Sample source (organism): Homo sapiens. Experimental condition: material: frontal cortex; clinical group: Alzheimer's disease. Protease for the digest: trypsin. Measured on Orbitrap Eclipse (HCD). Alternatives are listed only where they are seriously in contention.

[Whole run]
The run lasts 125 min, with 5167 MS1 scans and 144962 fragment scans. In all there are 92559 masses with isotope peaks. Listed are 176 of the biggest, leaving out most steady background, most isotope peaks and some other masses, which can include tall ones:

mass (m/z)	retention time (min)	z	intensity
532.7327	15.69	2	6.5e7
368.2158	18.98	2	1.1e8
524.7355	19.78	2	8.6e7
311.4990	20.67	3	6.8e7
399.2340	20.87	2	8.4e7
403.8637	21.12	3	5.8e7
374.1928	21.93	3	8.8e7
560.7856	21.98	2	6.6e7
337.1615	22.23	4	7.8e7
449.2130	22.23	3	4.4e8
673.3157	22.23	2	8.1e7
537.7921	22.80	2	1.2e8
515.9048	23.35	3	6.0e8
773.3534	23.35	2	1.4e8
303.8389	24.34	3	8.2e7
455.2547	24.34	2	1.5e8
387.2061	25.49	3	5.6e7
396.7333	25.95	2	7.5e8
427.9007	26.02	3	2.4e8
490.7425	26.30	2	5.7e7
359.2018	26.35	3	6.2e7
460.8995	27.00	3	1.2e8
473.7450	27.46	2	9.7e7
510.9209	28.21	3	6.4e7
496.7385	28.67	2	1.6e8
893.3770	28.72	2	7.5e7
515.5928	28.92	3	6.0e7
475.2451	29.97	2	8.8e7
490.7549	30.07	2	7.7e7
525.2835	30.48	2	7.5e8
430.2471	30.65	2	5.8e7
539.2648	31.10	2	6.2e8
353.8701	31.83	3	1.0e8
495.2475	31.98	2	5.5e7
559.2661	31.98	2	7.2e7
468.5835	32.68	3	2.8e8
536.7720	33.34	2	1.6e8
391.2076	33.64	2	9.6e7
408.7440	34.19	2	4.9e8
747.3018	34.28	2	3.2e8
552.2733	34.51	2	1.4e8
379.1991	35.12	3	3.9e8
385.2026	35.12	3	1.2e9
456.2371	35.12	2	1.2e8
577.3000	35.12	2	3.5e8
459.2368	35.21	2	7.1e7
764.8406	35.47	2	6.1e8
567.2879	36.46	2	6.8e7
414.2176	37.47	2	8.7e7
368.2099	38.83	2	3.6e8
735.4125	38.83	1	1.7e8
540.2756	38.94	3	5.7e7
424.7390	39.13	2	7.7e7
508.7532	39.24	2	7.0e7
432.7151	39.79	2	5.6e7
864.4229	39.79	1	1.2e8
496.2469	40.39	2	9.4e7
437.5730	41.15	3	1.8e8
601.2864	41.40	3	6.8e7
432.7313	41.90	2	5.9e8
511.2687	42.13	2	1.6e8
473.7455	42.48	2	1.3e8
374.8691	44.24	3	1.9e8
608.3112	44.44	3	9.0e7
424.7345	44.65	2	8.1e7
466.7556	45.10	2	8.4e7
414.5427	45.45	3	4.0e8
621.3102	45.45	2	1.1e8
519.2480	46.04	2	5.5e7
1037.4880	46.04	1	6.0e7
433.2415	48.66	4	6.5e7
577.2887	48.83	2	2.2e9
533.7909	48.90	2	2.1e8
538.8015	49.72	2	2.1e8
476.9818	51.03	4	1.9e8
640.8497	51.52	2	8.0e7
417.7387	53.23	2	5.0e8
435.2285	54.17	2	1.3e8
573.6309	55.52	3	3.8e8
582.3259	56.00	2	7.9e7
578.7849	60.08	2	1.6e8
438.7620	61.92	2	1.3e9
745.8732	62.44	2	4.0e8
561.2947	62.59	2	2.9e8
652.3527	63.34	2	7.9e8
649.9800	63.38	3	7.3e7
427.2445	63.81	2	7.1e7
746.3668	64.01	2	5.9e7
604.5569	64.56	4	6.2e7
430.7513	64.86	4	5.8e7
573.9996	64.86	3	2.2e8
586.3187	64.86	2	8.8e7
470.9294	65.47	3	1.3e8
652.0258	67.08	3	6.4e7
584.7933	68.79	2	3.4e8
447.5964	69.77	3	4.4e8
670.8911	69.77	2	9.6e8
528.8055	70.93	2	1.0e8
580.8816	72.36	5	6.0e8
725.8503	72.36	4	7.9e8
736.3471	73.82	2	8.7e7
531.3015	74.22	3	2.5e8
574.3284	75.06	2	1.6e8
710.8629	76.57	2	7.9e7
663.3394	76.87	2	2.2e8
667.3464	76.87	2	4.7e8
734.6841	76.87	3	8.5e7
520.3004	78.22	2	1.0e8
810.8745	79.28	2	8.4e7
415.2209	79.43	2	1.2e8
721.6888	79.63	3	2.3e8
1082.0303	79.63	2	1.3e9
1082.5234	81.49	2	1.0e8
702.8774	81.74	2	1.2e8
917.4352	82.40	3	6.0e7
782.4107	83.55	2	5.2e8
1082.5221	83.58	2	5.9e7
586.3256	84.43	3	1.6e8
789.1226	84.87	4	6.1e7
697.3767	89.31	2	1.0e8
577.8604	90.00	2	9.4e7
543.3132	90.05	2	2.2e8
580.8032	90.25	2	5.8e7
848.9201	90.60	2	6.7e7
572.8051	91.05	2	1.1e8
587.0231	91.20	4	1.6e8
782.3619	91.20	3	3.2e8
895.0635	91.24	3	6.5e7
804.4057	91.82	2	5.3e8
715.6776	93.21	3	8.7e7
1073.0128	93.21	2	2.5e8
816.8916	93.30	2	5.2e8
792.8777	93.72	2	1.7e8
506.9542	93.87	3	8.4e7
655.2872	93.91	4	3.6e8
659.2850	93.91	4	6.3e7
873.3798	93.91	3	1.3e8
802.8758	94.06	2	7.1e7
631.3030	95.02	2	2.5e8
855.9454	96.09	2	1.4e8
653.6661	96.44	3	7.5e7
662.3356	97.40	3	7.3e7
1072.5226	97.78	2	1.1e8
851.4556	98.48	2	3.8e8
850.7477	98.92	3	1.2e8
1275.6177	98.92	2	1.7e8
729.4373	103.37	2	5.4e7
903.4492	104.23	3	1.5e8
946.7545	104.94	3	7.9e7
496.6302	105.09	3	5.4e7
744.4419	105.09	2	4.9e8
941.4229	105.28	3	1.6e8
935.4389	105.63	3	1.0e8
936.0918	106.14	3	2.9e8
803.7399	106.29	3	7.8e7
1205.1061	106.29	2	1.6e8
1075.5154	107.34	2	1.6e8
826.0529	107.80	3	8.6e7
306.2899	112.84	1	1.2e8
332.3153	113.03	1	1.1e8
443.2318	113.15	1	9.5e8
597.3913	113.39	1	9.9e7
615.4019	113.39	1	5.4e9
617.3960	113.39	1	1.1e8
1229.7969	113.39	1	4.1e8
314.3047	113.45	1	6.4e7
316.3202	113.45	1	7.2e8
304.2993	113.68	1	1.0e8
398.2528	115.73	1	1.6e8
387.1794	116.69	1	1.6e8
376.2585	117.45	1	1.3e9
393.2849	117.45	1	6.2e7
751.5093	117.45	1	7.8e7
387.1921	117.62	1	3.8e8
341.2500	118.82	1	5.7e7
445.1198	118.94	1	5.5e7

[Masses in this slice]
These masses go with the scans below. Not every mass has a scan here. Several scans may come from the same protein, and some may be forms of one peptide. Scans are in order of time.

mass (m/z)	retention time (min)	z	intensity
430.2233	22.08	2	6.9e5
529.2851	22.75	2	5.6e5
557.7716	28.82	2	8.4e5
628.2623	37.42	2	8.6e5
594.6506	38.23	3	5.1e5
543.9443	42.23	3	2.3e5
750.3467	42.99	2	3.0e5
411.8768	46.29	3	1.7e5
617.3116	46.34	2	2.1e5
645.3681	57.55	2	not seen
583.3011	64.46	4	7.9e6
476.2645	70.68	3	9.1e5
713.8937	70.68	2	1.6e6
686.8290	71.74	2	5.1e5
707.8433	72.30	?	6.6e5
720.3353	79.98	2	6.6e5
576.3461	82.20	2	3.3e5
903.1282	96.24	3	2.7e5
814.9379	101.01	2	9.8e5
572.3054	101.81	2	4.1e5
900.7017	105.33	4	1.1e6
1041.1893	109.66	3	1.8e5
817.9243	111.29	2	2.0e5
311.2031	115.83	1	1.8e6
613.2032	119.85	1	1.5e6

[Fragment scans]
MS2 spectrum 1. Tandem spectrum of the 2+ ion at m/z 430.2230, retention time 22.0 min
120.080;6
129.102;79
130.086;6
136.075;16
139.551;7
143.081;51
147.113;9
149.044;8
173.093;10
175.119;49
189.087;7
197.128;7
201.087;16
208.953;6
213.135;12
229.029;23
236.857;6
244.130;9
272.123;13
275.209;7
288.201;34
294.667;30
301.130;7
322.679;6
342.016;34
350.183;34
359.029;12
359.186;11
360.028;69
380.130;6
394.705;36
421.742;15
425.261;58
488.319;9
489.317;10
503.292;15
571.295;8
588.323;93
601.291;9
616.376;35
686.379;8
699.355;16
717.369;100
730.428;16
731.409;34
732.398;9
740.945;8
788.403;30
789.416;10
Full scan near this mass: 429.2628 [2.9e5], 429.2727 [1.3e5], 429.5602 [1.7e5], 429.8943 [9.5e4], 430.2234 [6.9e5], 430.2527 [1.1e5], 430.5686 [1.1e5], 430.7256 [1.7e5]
Fragment assignments: 175.119 = y(1) +R, 288.201 = y(2) +L, 425.261 = y(3) +H, 588.323 = y(4) +Y, 294.667 = y(4)++, 717.369 = y(5) +E, 359.186 = y(5)++, 788.403 = y(6) +A, 394.705 = y(6)++, 143.081 = b(2) +AA, 272.123 = b(3) +E, 571.295 = y(4)-NH3, 699.355 = y(5)-H2O, 350.183 = y(5)-H2O++, 244.130 = a(3), 173.093 = int. AE-CO, 201.087 = int. AE, 301.130 = int. YH, 136.075 = Imm-Y
Candidates:
* AAEYHLR, probability 99%
Protein: G-protein-signaling modulator 1 (GPSM1, Q86YR5)

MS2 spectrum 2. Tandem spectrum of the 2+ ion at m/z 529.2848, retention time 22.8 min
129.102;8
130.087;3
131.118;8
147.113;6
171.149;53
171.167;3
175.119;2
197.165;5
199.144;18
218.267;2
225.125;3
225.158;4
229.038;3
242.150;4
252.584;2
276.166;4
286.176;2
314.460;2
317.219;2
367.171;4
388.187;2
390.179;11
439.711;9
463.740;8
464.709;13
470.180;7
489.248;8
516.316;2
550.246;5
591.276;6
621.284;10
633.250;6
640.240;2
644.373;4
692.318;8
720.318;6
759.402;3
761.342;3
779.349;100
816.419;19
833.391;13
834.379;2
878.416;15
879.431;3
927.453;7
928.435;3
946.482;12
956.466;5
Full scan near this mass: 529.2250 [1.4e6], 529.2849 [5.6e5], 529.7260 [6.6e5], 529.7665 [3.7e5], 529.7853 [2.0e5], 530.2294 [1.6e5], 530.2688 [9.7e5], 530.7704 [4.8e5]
Fragment assignments: 147.113 = y(1) +K, 317.219 = y(3) +AV, 516.316 = y(5) +QA, 644.373 = y(7) +GA, 759.402 = y(8) +D, 816.419 = y(9) +G, 242.150 = b(2) +IQ, 129.102 = y(1)-H2O, 130.087 = y(1)-NH3, 927.453 = y(10)-NH3, 463.740 = y(10)-H2O++, 225.125 = b(2)-NH3
Candidates:
* IQGDGAQAAVK, probability 90%
Protein: Calcium/calmodulin-dependent protein kinase type IV (CAMK4, Q16566)

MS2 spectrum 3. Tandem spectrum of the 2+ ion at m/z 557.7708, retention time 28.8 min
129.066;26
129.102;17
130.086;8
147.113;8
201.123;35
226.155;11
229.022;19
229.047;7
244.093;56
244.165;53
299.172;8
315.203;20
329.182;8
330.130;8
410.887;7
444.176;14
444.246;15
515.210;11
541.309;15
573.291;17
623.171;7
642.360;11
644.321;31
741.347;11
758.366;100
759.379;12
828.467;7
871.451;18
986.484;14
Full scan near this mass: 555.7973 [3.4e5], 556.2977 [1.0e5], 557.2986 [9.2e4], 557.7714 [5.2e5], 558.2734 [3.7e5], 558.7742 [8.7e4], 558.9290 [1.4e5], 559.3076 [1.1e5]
Fragment assignments: 147.113 = y(1) +K, 244.165 = y(2) +P, 315.203 = y(3) +A, 444.246 = y(4) +E, 573.291 = y(5) +E, 644.321 = y(6) +A, 758.366 = y(7) +N, 871.451 = y(8) +I, 986.484 = y(9) +D, 129.066 = b(2) +GA, 244.093 = b(3) +D, 129.102 = y(1)-H2O, 130.086 = y(1)-NH3, 226.155 = y(2)-H2O, 741.347 = y(7)-NH3, 299.172 = int. INA, 330.130 = int. AEE, 444.176 = int. NAEE
Candidates:
* GADINAEEAPK, probability 99%
Protein: Calcium/calmodulin-dependent protein kinase type IV (CAMK4, Q16566)

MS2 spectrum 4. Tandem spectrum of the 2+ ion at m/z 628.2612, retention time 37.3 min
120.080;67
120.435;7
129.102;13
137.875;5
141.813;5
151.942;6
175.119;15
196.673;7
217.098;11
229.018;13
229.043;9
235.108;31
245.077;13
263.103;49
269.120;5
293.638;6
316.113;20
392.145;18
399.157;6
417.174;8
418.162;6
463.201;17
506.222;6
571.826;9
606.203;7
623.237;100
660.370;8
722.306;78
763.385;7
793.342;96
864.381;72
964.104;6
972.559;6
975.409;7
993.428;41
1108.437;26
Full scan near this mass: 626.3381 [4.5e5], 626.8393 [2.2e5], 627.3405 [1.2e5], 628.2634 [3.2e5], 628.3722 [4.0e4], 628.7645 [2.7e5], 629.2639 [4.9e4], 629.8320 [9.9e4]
Fragment assignments: 175.119 = y(1) +R, 463.201 = y(3) +C(cam)Q, 623.237 = y(4) +C(cam), 722.306 = y(5) +V, 793.342 = y(6) +A, 864.381 = y(7) +A, 993.428 = y(8) +E, 1108.437 = y(9) +D, 263.103 = b(2) +FD, 392.145 = b(3) +E, 975.409 = y(8)-H2O, 235.108 = a(2), 245.077 = int. DE, 316.113 = int. DEA, 120.080 = Imm-F
Candidates:
* FDEAAVC(cam)C(cam)QR, probability 99%
Protein: G-protein-signaling modulator 1 (GPSM1, Q86YR5)

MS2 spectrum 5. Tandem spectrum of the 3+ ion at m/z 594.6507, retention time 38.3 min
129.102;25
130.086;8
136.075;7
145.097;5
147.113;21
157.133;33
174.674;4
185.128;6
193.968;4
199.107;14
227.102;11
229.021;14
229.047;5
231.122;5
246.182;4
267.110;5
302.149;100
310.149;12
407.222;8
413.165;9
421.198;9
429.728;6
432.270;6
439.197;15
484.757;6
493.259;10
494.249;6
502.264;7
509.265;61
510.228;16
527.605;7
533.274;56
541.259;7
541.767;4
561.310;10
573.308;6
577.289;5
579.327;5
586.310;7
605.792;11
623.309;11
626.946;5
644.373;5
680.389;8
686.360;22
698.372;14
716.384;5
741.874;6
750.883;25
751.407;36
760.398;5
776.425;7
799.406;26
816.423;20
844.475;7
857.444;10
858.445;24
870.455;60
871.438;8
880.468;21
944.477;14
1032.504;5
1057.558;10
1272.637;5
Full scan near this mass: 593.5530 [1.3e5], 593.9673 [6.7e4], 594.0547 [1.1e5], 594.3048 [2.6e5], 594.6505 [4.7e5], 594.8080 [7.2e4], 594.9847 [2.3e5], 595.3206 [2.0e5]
Compared with scan 2, the neutral mass is about 724.38 Da heavier. Shared peaks include that scan's y(1), y(7) and y(9).
Fragment assignments: 147.113 = y(1) +K, 246.182 = y(2) +V, 644.373 = y(7), 816.423 = y(9) +GD, 944.477 = y(10) +Q, 1057.558 = y(11) +I, 686.360 = y(14)++ +GEK, 750.883 = y(15)++ +E, 799.406 = y(16)++ +P, 533.274 = y(16)+++, 185.128 = b(2) +AI, 129.102 = y(1)-H2O, 130.086 = y(1)-NH3, 741.874 = y(15)-H2O++, 157.133 = a(2), 413.165 = int. PEGE, 541.259 = int. PEGEK
Candidates:
* AIPEGEKIQGDGAQAAVK, probability 99%
Protein: Calcium/calmodulin-dependent protein kinase type IV (CAMK4, Q16566)

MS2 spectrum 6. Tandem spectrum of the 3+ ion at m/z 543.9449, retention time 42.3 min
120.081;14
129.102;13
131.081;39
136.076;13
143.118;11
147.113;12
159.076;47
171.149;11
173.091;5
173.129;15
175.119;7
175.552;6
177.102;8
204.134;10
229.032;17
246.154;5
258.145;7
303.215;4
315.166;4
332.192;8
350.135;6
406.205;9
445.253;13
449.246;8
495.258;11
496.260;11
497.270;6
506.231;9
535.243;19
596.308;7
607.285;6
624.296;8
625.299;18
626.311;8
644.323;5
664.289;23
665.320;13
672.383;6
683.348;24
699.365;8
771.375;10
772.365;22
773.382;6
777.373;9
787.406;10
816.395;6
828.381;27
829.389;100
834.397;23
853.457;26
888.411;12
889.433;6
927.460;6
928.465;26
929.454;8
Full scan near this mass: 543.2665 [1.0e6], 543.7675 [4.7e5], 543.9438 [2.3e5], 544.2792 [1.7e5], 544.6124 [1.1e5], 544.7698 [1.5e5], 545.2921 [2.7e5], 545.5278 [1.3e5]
Fragment assignments: 175.119 = y(1) +R, 406.205 = y(4) +SGS, 535.243 = y(5) +E, 664.289 = y(6) +E, 777.373 = y(7) +L, 834.397 = y(8) +G, 596.308 = b(6), 683.348 = b(7) +S, 853.457 = b(9) +LG, 816.395 = y(8)-H2O, 120.081 = b(2)-NH3++, 258.145 = int. GSL, 315.166 = int. GSLG
Candidates:
* RVEGPGSLGLEESGSR, probability 99%
Protein: Nuclear inhibitor of protein phosphatase 1 (PPP1R8, Q12972)

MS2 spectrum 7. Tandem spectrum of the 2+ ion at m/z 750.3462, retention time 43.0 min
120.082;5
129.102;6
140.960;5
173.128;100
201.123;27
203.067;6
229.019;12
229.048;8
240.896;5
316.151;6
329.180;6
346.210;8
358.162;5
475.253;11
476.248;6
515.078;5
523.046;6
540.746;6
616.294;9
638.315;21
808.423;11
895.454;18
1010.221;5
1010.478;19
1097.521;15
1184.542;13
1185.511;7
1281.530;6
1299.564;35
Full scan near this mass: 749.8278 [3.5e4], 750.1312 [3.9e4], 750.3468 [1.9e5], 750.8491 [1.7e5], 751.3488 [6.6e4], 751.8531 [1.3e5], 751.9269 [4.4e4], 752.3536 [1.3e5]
Fragment assignments: 346.210 = y(3) +QAK, 475.253 = y(4) +E, 638.315 = y(5) +Y, 808.423 = y(7) +GI, 895.454 = y(8) +S, 1010.478 = y(9) +D, 1097.521 = y(10) +S, 1184.542 = y(11) +S, 1299.564 = y(12) +D, 201.123 = b(2) +SI, 316.151 = b(3) +D, 129.102 = y(1)-H2O, 329.180 = y(3)-NH3, 540.746 = y(10)-NH3++, 173.128 = a(2), 203.067 = int. DS
Candidates:
* SIDSSDSGIYEQAK, probability 99%
Protein: T-box brain protein 1 (TBR1, Q16650)

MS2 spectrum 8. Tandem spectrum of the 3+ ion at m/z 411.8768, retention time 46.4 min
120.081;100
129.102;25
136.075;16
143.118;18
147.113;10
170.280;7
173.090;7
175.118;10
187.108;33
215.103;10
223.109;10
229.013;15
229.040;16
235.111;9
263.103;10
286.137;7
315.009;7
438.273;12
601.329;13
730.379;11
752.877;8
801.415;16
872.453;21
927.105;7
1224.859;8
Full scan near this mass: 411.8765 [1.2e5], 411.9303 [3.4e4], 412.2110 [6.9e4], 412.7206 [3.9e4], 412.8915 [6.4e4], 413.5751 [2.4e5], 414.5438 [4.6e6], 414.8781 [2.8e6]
Fragment assignments: 147.113 = y(1) +K, 438.273 = y(3) +YK, 730.379 = y(5) +EY, 801.415 = y(6) +A, 872.453 = y(7) +A, 263.103 = b(2) +FD, 129.102 = y(1)-H2O, 235.111 = a(2), 187.108 = int. DV-CO, 215.103 = int. DV, 120.081 = Imm-F, 136.075 = Imm-Y
Candidates:
* FDVAAEYYKK, probability 99%
Protein: G-protein-signaling modulator 1 (GPSM1, Q86YR5)

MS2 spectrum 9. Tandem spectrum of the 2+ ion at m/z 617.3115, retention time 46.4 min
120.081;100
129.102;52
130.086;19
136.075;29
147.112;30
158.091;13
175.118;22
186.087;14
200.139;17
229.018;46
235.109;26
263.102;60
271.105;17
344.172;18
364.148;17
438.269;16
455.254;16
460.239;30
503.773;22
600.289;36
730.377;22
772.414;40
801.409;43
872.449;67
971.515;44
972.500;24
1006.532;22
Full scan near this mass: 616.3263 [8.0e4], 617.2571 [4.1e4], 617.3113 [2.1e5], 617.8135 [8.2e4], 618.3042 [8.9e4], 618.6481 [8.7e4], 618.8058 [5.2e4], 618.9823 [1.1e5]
Same neutral mass as scan 8, at another charge and at about the same time. Recurring here: that scan's b(2), y(1), y(3), y(5), y(6) and y(7).
Fragment assignments: 147.112 = y(1) +K, 438.269 = y(3) +YK, 730.377 = y(5) +EY, 801.409 = y(6) +A, 872.449 = y(7) +A, 971.515 = y(8) +V, 263.102 = b(2) +FD, 129.102 = y(1)-H2O, 130.086 = y(1)-NH3, 235.109 = a(2), 364.148 = int. AEY, 120.081 = Imm-F, 136.075 = Imm-Y
Candidates:
* FDVAAEYYKK, probability 99%
Protein: G-protein-signaling modulator 1 (GPSM1, Q86YR5)

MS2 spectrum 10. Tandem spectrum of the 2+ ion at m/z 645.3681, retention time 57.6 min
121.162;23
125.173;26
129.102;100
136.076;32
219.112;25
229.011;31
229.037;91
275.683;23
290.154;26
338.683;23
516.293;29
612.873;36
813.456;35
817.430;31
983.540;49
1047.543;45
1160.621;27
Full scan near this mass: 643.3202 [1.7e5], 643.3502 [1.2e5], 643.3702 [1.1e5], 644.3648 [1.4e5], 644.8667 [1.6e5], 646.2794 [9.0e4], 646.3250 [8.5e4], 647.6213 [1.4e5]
Fragment assignments: none made
Candidates: unknown

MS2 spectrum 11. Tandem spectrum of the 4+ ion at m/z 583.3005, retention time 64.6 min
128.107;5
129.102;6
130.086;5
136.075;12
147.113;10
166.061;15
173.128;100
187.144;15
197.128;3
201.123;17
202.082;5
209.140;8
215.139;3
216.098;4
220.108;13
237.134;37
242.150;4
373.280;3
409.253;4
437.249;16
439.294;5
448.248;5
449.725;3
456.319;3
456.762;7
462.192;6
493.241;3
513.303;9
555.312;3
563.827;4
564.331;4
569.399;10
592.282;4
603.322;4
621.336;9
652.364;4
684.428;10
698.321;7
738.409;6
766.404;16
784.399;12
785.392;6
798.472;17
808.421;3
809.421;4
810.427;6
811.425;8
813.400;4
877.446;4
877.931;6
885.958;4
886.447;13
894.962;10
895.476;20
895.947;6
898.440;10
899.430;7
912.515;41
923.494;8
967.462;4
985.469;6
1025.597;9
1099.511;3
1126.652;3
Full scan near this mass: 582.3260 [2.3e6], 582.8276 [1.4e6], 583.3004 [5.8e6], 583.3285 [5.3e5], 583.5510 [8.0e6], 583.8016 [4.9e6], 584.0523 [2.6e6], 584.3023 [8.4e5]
Fragment assignments: none made
Candidates: unidentified

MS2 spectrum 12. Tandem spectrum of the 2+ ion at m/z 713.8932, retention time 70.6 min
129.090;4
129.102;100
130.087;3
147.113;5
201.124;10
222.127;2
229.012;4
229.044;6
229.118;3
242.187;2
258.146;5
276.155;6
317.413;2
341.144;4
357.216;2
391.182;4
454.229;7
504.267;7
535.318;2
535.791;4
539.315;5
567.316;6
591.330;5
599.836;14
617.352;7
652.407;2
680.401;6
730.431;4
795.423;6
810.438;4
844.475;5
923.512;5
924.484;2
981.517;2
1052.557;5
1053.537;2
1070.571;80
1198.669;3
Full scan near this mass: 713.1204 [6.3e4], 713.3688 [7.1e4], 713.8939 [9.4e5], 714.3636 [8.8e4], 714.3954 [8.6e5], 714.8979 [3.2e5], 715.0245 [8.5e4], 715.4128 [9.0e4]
Fragment assignments: 147.113 = y(1) +K, 276.155 = y(2) +E, 391.182 = y(3) +D, 504.267 = y(4) +L, 617.352 = y(5) +L, 730.431 = y(6) +L, 844.475 = y(7) +N, 1070.571 = y(9) +PE, 535.791 = y(9)++, 1198.669 = y(10) +K, 599.836 = y(10)++, 229.118 = b(2) +DL, 357.216 = b(3) +K, 810.438 = b(7), 923.512 = b(8) +L, 129.102 = y(1)-H2O, 130.087 = y(1)-NH3, 258.146 = y(2)-H2O, 1052.557 = y(9)-H2O, 1053.537 = y(9)-NH3, 591.330 = y(10)-NH3++, 567.316 = b(10)-H2O++, 201.124 = a(2), 242.187 = int. LK, 341.144 = int. PEN, 454.229 = int. PENL, 680.401 = int. PENLLL
Candidates:
* DLKPENLLLDEK, probability 99%
Protein: Serine/threonine-protein kinase BRSK1 (BRSK1, Q8TDC3) (or a close relative)

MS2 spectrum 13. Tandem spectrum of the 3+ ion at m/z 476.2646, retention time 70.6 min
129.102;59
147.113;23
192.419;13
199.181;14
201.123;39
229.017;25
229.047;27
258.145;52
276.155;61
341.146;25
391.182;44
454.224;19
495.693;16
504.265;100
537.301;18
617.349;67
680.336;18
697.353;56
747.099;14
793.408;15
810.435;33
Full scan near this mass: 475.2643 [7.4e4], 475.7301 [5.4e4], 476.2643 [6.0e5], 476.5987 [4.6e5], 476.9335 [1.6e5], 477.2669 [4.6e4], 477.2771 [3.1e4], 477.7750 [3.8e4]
The same neutral mass as scan 12, in a different charge state and at about the same time. The peaks in common include scan 12's b(7), y(1), y(2), y(3), y(4) and y(5).
Fragment assignments: 147.113 = y(1) +K, 276.155 = y(2) +E, 391.182 = y(3) +D, 504.265 = y(4) +L, 617.349 = y(5) +L, 697.353 = b(6), 810.435 = b(7) +L, 129.102 = y(1)-H2O, 258.145 = y(2)-H2O, 793.408 = b(7)-NH3, 201.123 = a(2), 341.146 = int. PEN
Candidates:
* DLKPENLLLDEK, probability 99%
Protein: Serine/threonine-protein kinase BRSK1 (BRSK1, Q8TDC3) (or a close relative)

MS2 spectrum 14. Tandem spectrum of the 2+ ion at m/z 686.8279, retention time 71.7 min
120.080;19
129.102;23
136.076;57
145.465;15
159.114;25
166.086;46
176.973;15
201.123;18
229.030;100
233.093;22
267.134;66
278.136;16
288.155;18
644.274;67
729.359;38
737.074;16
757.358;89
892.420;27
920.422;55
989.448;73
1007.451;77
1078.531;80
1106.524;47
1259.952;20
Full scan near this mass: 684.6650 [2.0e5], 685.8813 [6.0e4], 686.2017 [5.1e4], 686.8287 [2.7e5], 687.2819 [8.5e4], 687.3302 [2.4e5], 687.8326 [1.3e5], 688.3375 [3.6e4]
Fragment assignments: 166.086 = y(1) +F, 267.134 = y(2) +T, 644.274 = b(8), 757.358 = b(9) +I, 920.422 = b(10) +Y, 1007.451 = b(11) +S, 1106.524 = b(12) +V, 989.448 = b(11)-H2O, 729.359 = a(9), 892.420 = a(10), 1078.531 = a(12), 201.123 = int. VT, 288.155 = int. SVT, 120.080 = Imm-F, 136.076 = Imm-Y
Candidates:
* RDGSGGGGIYSVTF, probability 90%
Protein: Serine/threonine-protein kinase BRSK1 (BRSK1, Q8TDC3)

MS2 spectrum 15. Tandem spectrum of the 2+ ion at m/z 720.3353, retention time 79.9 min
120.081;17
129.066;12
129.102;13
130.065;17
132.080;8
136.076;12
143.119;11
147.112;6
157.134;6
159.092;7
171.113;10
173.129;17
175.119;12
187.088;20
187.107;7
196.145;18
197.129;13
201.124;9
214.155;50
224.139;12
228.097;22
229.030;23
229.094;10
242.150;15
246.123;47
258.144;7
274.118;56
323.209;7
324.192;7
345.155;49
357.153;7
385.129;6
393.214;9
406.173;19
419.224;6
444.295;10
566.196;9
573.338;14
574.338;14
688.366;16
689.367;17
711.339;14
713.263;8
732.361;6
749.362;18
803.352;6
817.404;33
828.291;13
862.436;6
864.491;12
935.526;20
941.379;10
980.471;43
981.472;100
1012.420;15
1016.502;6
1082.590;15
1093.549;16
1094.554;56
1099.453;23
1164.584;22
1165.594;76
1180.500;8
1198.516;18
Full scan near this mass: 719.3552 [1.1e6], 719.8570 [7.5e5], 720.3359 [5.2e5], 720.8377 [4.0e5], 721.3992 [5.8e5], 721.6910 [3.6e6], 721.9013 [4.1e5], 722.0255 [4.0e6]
Fragment assignments: 406.173 = y(3) +HSY, 566.196 = y(4) +C(cam), 713.263 = y(5) +F, 828.291 = y(6) +D, 941.379 = y(7) +L, 1012.420 = y(8) +A, 1099.453 = y(9) +S, 1198.516 = y(10) +V, 242.150 = b(2) +QI, 1180.500 = y(10)-H2O, 224.139 = b(2)-H2O, 323.209 = b(3)-H2O, 324.192 = b(3)-NH3, 1016.502 = b(9)-H2O, 214.155 = a(2), 711.339 = prec-H2O++, 258.144 = int. VSA, 385.129 = int. C(cam)HS, 120.081 = Imm-F, 136.076 = Imm-Y
Candidates:
* QIVSALDFC(cam)HSY, probability 99%
Protein: Serine/threonine-protein kinase BRSK1 (BRSK1, Q8TDC3)

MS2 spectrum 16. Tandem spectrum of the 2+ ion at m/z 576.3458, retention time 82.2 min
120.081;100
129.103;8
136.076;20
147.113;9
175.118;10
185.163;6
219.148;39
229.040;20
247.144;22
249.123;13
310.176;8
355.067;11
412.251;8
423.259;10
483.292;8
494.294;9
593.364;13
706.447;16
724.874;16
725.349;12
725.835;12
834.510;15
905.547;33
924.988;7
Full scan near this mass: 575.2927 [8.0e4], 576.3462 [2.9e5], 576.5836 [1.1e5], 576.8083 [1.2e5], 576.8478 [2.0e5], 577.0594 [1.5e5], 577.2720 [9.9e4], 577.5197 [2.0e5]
Fragment assignments: 147.113 = y(1) +K, 310.176 = y(2) +Y, 423.259 = y(3) +I, 494.294 = y(4) +A, 593.364 = y(5) +V, 706.447 = y(6) +L, 834.510 = y(7) +Q, 905.547 = y(8) +A, 247.144 = b(2) +VF, 129.103 = y(1)-H2O, 219.148 = a(2), 120.081 = Imm-F, 136.076 = Imm-Y
Candidates:
* VFAQLVAIYK, probability 99%
Protein: Synapsin-2 (SYN2, Q92777)

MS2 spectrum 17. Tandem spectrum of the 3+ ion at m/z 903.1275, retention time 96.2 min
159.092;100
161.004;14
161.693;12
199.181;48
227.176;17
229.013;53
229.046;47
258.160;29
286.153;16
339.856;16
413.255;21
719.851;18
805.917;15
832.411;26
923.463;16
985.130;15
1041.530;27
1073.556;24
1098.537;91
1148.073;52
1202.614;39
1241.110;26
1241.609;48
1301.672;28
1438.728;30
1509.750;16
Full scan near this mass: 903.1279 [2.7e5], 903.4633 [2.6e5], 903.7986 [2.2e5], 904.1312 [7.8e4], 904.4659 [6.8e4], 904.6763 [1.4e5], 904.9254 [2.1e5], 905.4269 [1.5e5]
Fragment assignments: 832.411 = y(7), 1073.556 = y(10) +AGI, 1202.614 = y(11) +E, 1301.672 = y(12) +V, 1438.728 = y(13) +H, 1509.750 = y(14) +A, 805.917 = y(15)++ +T, 1098.537 = y(20)++, 1148.073 = y(21)++ +V, 1241.110 = y(22)++ +W, 227.176 = b(2) +IL, 413.255 = b(3) +W, 286.153 = y(2)-H2O, 199.181 = a(2), 159.092 = Imm-W, 1241.609 = y(22)++ M+1
Candidates:
* ILWVDENNLTAHVEAGITGQELER, probability 90%
Protein: Alkyldihydroxyacetonephosphate synthase, peroxisomal (AGPS, O00116)

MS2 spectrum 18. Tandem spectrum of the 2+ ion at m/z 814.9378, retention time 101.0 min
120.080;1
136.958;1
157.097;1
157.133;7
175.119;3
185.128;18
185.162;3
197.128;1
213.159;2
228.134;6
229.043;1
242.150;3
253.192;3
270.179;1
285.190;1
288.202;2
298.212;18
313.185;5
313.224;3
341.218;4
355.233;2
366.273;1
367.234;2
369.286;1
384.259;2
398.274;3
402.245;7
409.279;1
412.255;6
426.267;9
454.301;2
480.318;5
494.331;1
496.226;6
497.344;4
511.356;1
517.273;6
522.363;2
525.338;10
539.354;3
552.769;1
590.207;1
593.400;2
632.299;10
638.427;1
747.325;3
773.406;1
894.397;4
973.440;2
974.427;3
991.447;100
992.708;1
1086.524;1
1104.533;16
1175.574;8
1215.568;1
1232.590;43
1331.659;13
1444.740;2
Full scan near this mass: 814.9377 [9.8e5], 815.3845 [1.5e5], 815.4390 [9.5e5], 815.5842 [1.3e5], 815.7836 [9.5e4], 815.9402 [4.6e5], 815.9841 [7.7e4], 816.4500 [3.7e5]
Fragment assignments: 175.119 = y(1) +R, 288.202 = y(2) +L, 402.245 = y(3) +N, 517.273 = y(4) +D, 632.299 = y(5) +D, 747.325 = y(6) +D, 894.397 = y(7) +F, 991.447 = y(8) +P, 496.226 = y(8)++, 1104.533 = y(9) +L, 552.769 = y(9)++, 1175.574 = y(10) +A, 1232.590 = y(11) +G, 1331.659 = y(12) +V, 1444.740 = y(13) +L, 185.128 = b(2) +AL, 298.212 = b(3) +L, 454.301 = b(5) +VG, 525.338 = b(6) +A, 638.427 = b(7) +L, 973.440 = y(8)-H2O, 974.427 = y(8)-NH3, 1086.524 = y(9)-H2O, 1215.568 = y(11)-NH3, 157.133 = a(2), 497.344 = a(6), 157.097 = int. VG, 213.159 = int. LV, 228.134 = int. NL, 242.150 = int. GAL, 270.179 = int. LVG, 341.218 = int. LVGA, 590.207 = int. PFDDD, 120.080 = Imm-F
Candidates:
* ALLVGALPFDDDNLR, probability 99%
Protein: Serine/threonine-protein kinase BRSK1 (BRSK1, Q8TDC3) (or a close relative)

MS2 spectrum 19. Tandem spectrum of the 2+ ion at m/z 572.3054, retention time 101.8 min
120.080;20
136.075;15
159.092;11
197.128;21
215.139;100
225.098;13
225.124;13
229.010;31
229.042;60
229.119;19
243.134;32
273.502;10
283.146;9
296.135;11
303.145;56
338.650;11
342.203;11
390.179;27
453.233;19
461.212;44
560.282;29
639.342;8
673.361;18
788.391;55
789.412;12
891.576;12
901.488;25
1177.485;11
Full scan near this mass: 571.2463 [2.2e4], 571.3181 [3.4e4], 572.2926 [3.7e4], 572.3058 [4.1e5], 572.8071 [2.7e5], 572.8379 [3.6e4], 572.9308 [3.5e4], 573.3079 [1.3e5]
Fragment assignments: 303.145 = y(2) +HF, 390.179 = y(3) +S, 461.212 = y(4) +A, 560.282 = y(5) +V, 673.361 = y(6) +L, 788.391 = y(7) +D, 901.488 = y(8) +L, 243.134 = b(2) +EL, 225.124 = b(2)-H2O, 453.233 = b(4)-H2O, 215.139 = a(2), 225.098 = int. SH, 229.119 = int. LD, 296.135 = int. ASH, 342.203 = int. LLD, 120.080 = Imm-F
Candidates:
* ELLDLVASHF, probability 99%
Protein: FERM domain-containing protein 4A (FRMD4A, Q9P2Q2) (or a close relative)

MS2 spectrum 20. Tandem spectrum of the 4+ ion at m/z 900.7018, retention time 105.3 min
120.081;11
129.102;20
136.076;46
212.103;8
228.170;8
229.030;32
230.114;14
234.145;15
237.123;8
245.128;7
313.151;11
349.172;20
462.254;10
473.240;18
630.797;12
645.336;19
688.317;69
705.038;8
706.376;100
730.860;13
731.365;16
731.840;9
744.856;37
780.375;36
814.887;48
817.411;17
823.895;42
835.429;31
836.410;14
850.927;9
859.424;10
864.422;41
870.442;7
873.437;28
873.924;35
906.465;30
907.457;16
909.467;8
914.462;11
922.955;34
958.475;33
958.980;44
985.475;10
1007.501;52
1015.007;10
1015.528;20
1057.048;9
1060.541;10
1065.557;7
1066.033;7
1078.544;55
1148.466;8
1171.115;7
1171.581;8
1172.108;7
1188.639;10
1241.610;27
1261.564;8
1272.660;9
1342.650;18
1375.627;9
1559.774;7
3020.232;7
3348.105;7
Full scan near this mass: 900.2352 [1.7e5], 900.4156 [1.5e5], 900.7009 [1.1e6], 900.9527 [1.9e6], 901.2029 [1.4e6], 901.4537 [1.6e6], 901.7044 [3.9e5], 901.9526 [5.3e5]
Fragment assignments: 234.145 = y(2) +SK, 349.172 = y(3) +D, 462.254 = y(4) +I, 706.376 = y(6) +PF, 835.429 = y(7) +E, 906.465 = y(8) +A, 1007.501 = y(9) +T, 1078.544 = y(10) +A, 1241.610 = y(11) +Y, 1342.650 = y(12) +T, 228.170 = b(2) +VK, 870.442 = b(7), 985.475 = b(8) +D, 630.797 = b(10)++ +FQ, 1375.627 = b(11) +D, 688.317 = b(11)++, 744.856 = b(12)++ +I, 1559.774 = b(13) +A, 780.375 = b(13)++, 823.895 = b(14)++ +S, 873.437 = b(15)++ +V, 922.955 = b(16)++ +V, 958.475 = b(17)++ +A, 1015.007 = b(18)++ +L, 1065.557 = b(19)++ +T, 129.102 = y(1)-H2O, 817.411 = y(7)-H2O, 1060.541 = y(10)-H2O, 814.887 = b(14)-H2O++, 864.422 = b(15)-H2O++, 914.462 = b(16)-NH3++, 1057.048 = b(19)-NH3++, 1171.115 = b(21)-H2O++, 1171.581 = b(21)-NH3++, 212.103 = int. TQ-H2O, 230.114 = int. TQ, 245.128 = int. PF, 473.240 = int. PFID, 120.081 = Imm-F, 136.076 = Imm-Y, 958.980 = b(17)++ M+1
Candidates:
* VKVENHYDFQDIASVVALTQTYATAEPFIDSK, probability 99%
Protein: Synapsin-2 (SYN2, Q92777)

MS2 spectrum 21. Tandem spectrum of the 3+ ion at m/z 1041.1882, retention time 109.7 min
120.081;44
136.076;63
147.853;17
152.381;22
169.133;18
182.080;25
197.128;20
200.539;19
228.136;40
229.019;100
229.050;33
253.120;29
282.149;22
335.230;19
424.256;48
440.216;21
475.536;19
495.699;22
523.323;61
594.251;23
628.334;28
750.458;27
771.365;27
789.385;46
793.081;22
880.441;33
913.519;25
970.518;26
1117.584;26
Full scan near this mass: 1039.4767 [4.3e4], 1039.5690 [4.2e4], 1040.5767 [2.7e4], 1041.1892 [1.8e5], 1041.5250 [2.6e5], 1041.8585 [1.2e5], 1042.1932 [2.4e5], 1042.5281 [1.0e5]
Fragment assignments: 182.080 = y(1) +Y, 253.120 = y(2) +A, 880.441 = y(9), 228.136 = b(2) +LN, 424.256 = b(4) +PV, 523.323 = b(5) +V, 750.458 = b(8) +GAV, 913.519 = b(9) +Y, 970.518 = b(10) +G, 169.133 = int. PV-CO, 197.128 = int. PV, 120.081 = Imm-F, 136.076 = Imm-Y
Candidates:
* LNPVVGAVYGPEFYAVTGFPYPTTGTAVAY, probability 90%
Protein: RNA binding protein fox-1 homolog 3 (RBFOX3, A6NFN3)

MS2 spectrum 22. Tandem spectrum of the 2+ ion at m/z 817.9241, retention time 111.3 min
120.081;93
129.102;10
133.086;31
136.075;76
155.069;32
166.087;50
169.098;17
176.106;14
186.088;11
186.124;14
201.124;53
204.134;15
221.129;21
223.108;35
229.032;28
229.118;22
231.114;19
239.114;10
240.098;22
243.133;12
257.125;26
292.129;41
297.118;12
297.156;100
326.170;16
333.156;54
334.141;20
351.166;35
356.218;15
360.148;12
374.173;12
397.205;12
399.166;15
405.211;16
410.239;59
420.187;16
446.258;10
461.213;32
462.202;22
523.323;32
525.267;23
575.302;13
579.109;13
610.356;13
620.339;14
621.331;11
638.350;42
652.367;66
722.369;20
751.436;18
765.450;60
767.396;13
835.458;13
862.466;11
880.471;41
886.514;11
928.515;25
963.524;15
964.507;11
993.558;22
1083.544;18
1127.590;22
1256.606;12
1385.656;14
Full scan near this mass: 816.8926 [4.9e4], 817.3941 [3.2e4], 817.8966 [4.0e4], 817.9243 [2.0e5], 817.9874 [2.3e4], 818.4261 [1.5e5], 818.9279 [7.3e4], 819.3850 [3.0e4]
Fragment assignments: 166.087 = y(1) +F, 223.108 = y(2) +G, 351.166 = y(3) +Q, 229.118 = b(2) +DL, 326.170 = b(3) +P, 397.205 = b(4) +A, 525.267 = b(5) +Q, 638.350 = b(6) +L, 751.436 = b(7) +L, 880.471 = b(8) +E, 993.558 = b(9) +L, 333.156 = y(3)-H2O, 334.141 = y(3)-NH3, 461.213 = y(4)-H2O, 462.202 = y(4)-NH3, 620.339 = b(6)-H2O, 621.331 = b(6)-NH3, 862.466 = b(8)-H2O, 201.124 = a(2), 610.356 = a(6), 297.156 = int. PAQ, 356.218 = int. LLE, 405.211 = int. LYQ, 410.239 = int. LPAQ, 420.187 = int. YQQ, 523.323 = int. PAQLL, 652.367 = int. PAQLLE, 120.081 = Imm-F, 136.075 = Imm-Y
Candidates:
* DLPAQLLELYQQGF, probability 99%
Protein: Raftlin (RFTN1, Q14699)

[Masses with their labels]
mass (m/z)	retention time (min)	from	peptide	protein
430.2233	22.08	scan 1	AAEYHLR	GPSM1
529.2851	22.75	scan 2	IQGDGAQAAVK	CAMK4
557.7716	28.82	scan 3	GADINAEEAPK	CAMK4
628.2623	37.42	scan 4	FDEAAVC(cam)C(cam)QR	GPSM1
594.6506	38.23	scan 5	AIPEGEKIQGDGAQAAVK	CAMK4
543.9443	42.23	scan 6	RVEGPGSLGLEESGSR	PPP1R8
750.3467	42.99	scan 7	SIDSSDSGIYEQAK	TBR1
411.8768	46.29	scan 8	FDVAAEYYKK	GPSM1
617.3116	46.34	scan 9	FDVAAEYYKK	GPSM1
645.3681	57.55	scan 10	unassigned	-
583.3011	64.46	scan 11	unassigned	-
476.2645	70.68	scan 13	DLKPENLLLDEK	BRSK1 (or a close relative)
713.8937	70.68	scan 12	DLKPENLLLDEK	BRSK1 (or a close relative)
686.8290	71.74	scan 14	RDGSGGGGIYSVTF	BRSK1
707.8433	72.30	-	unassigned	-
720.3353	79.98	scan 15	QIVSALDFC(cam)HSY	BRSK1
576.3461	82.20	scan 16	VFAQLVAIYK	SYN2
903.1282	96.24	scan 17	ILWVDENNLTAHVEAGITGQELER	AGPS
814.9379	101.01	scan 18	ALLVGALPFDDDNLR	BRSK1 (or a close relative)
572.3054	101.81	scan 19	ELLDLVASHF	FRMD4A (or a close relative)
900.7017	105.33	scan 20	VKVENHYDFQDIASVVALTQTYATAEPFIDSK	SYN2
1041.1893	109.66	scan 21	LNPVVGAVYGPEFYAVTGFPYPTTGTAVAY	RBFOX3
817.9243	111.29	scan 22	DLPAQLLELYQQGF	RFTN1
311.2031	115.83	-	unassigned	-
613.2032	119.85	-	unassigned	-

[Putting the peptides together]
- Scans 1, 4, 8 and 9: 3 peptides of G-protein-signaling modulator 1 (GPSM1, Q86YR5). These scans cover residues 122-131, 265-274 and 308-314 of its 675 residues.
- Scans 2, 3 and 5: 3 peptides of Calcium/calmodulin-dependent protein kinase type IV (CAMK4, Q16566). These scans cover residues 371-388 and 405-415 of its 473 residues.
- Scans 12, 13, 14, 15 and 18: 4 peptides of Serine/threonine-protein kinase BRSK1 (BRSK1, Q8TDC3). These scans cover residues 139-150, 156-167, 223-237 and 679-692 of its 778 residues. 2 of the peptides could also come from a close relative.
- Scans 16 and 20: 2 peptides of Synapsin-2 (SYN2, Q92777). These scans cover residues 228-237 and 280-311 of its 582 residues.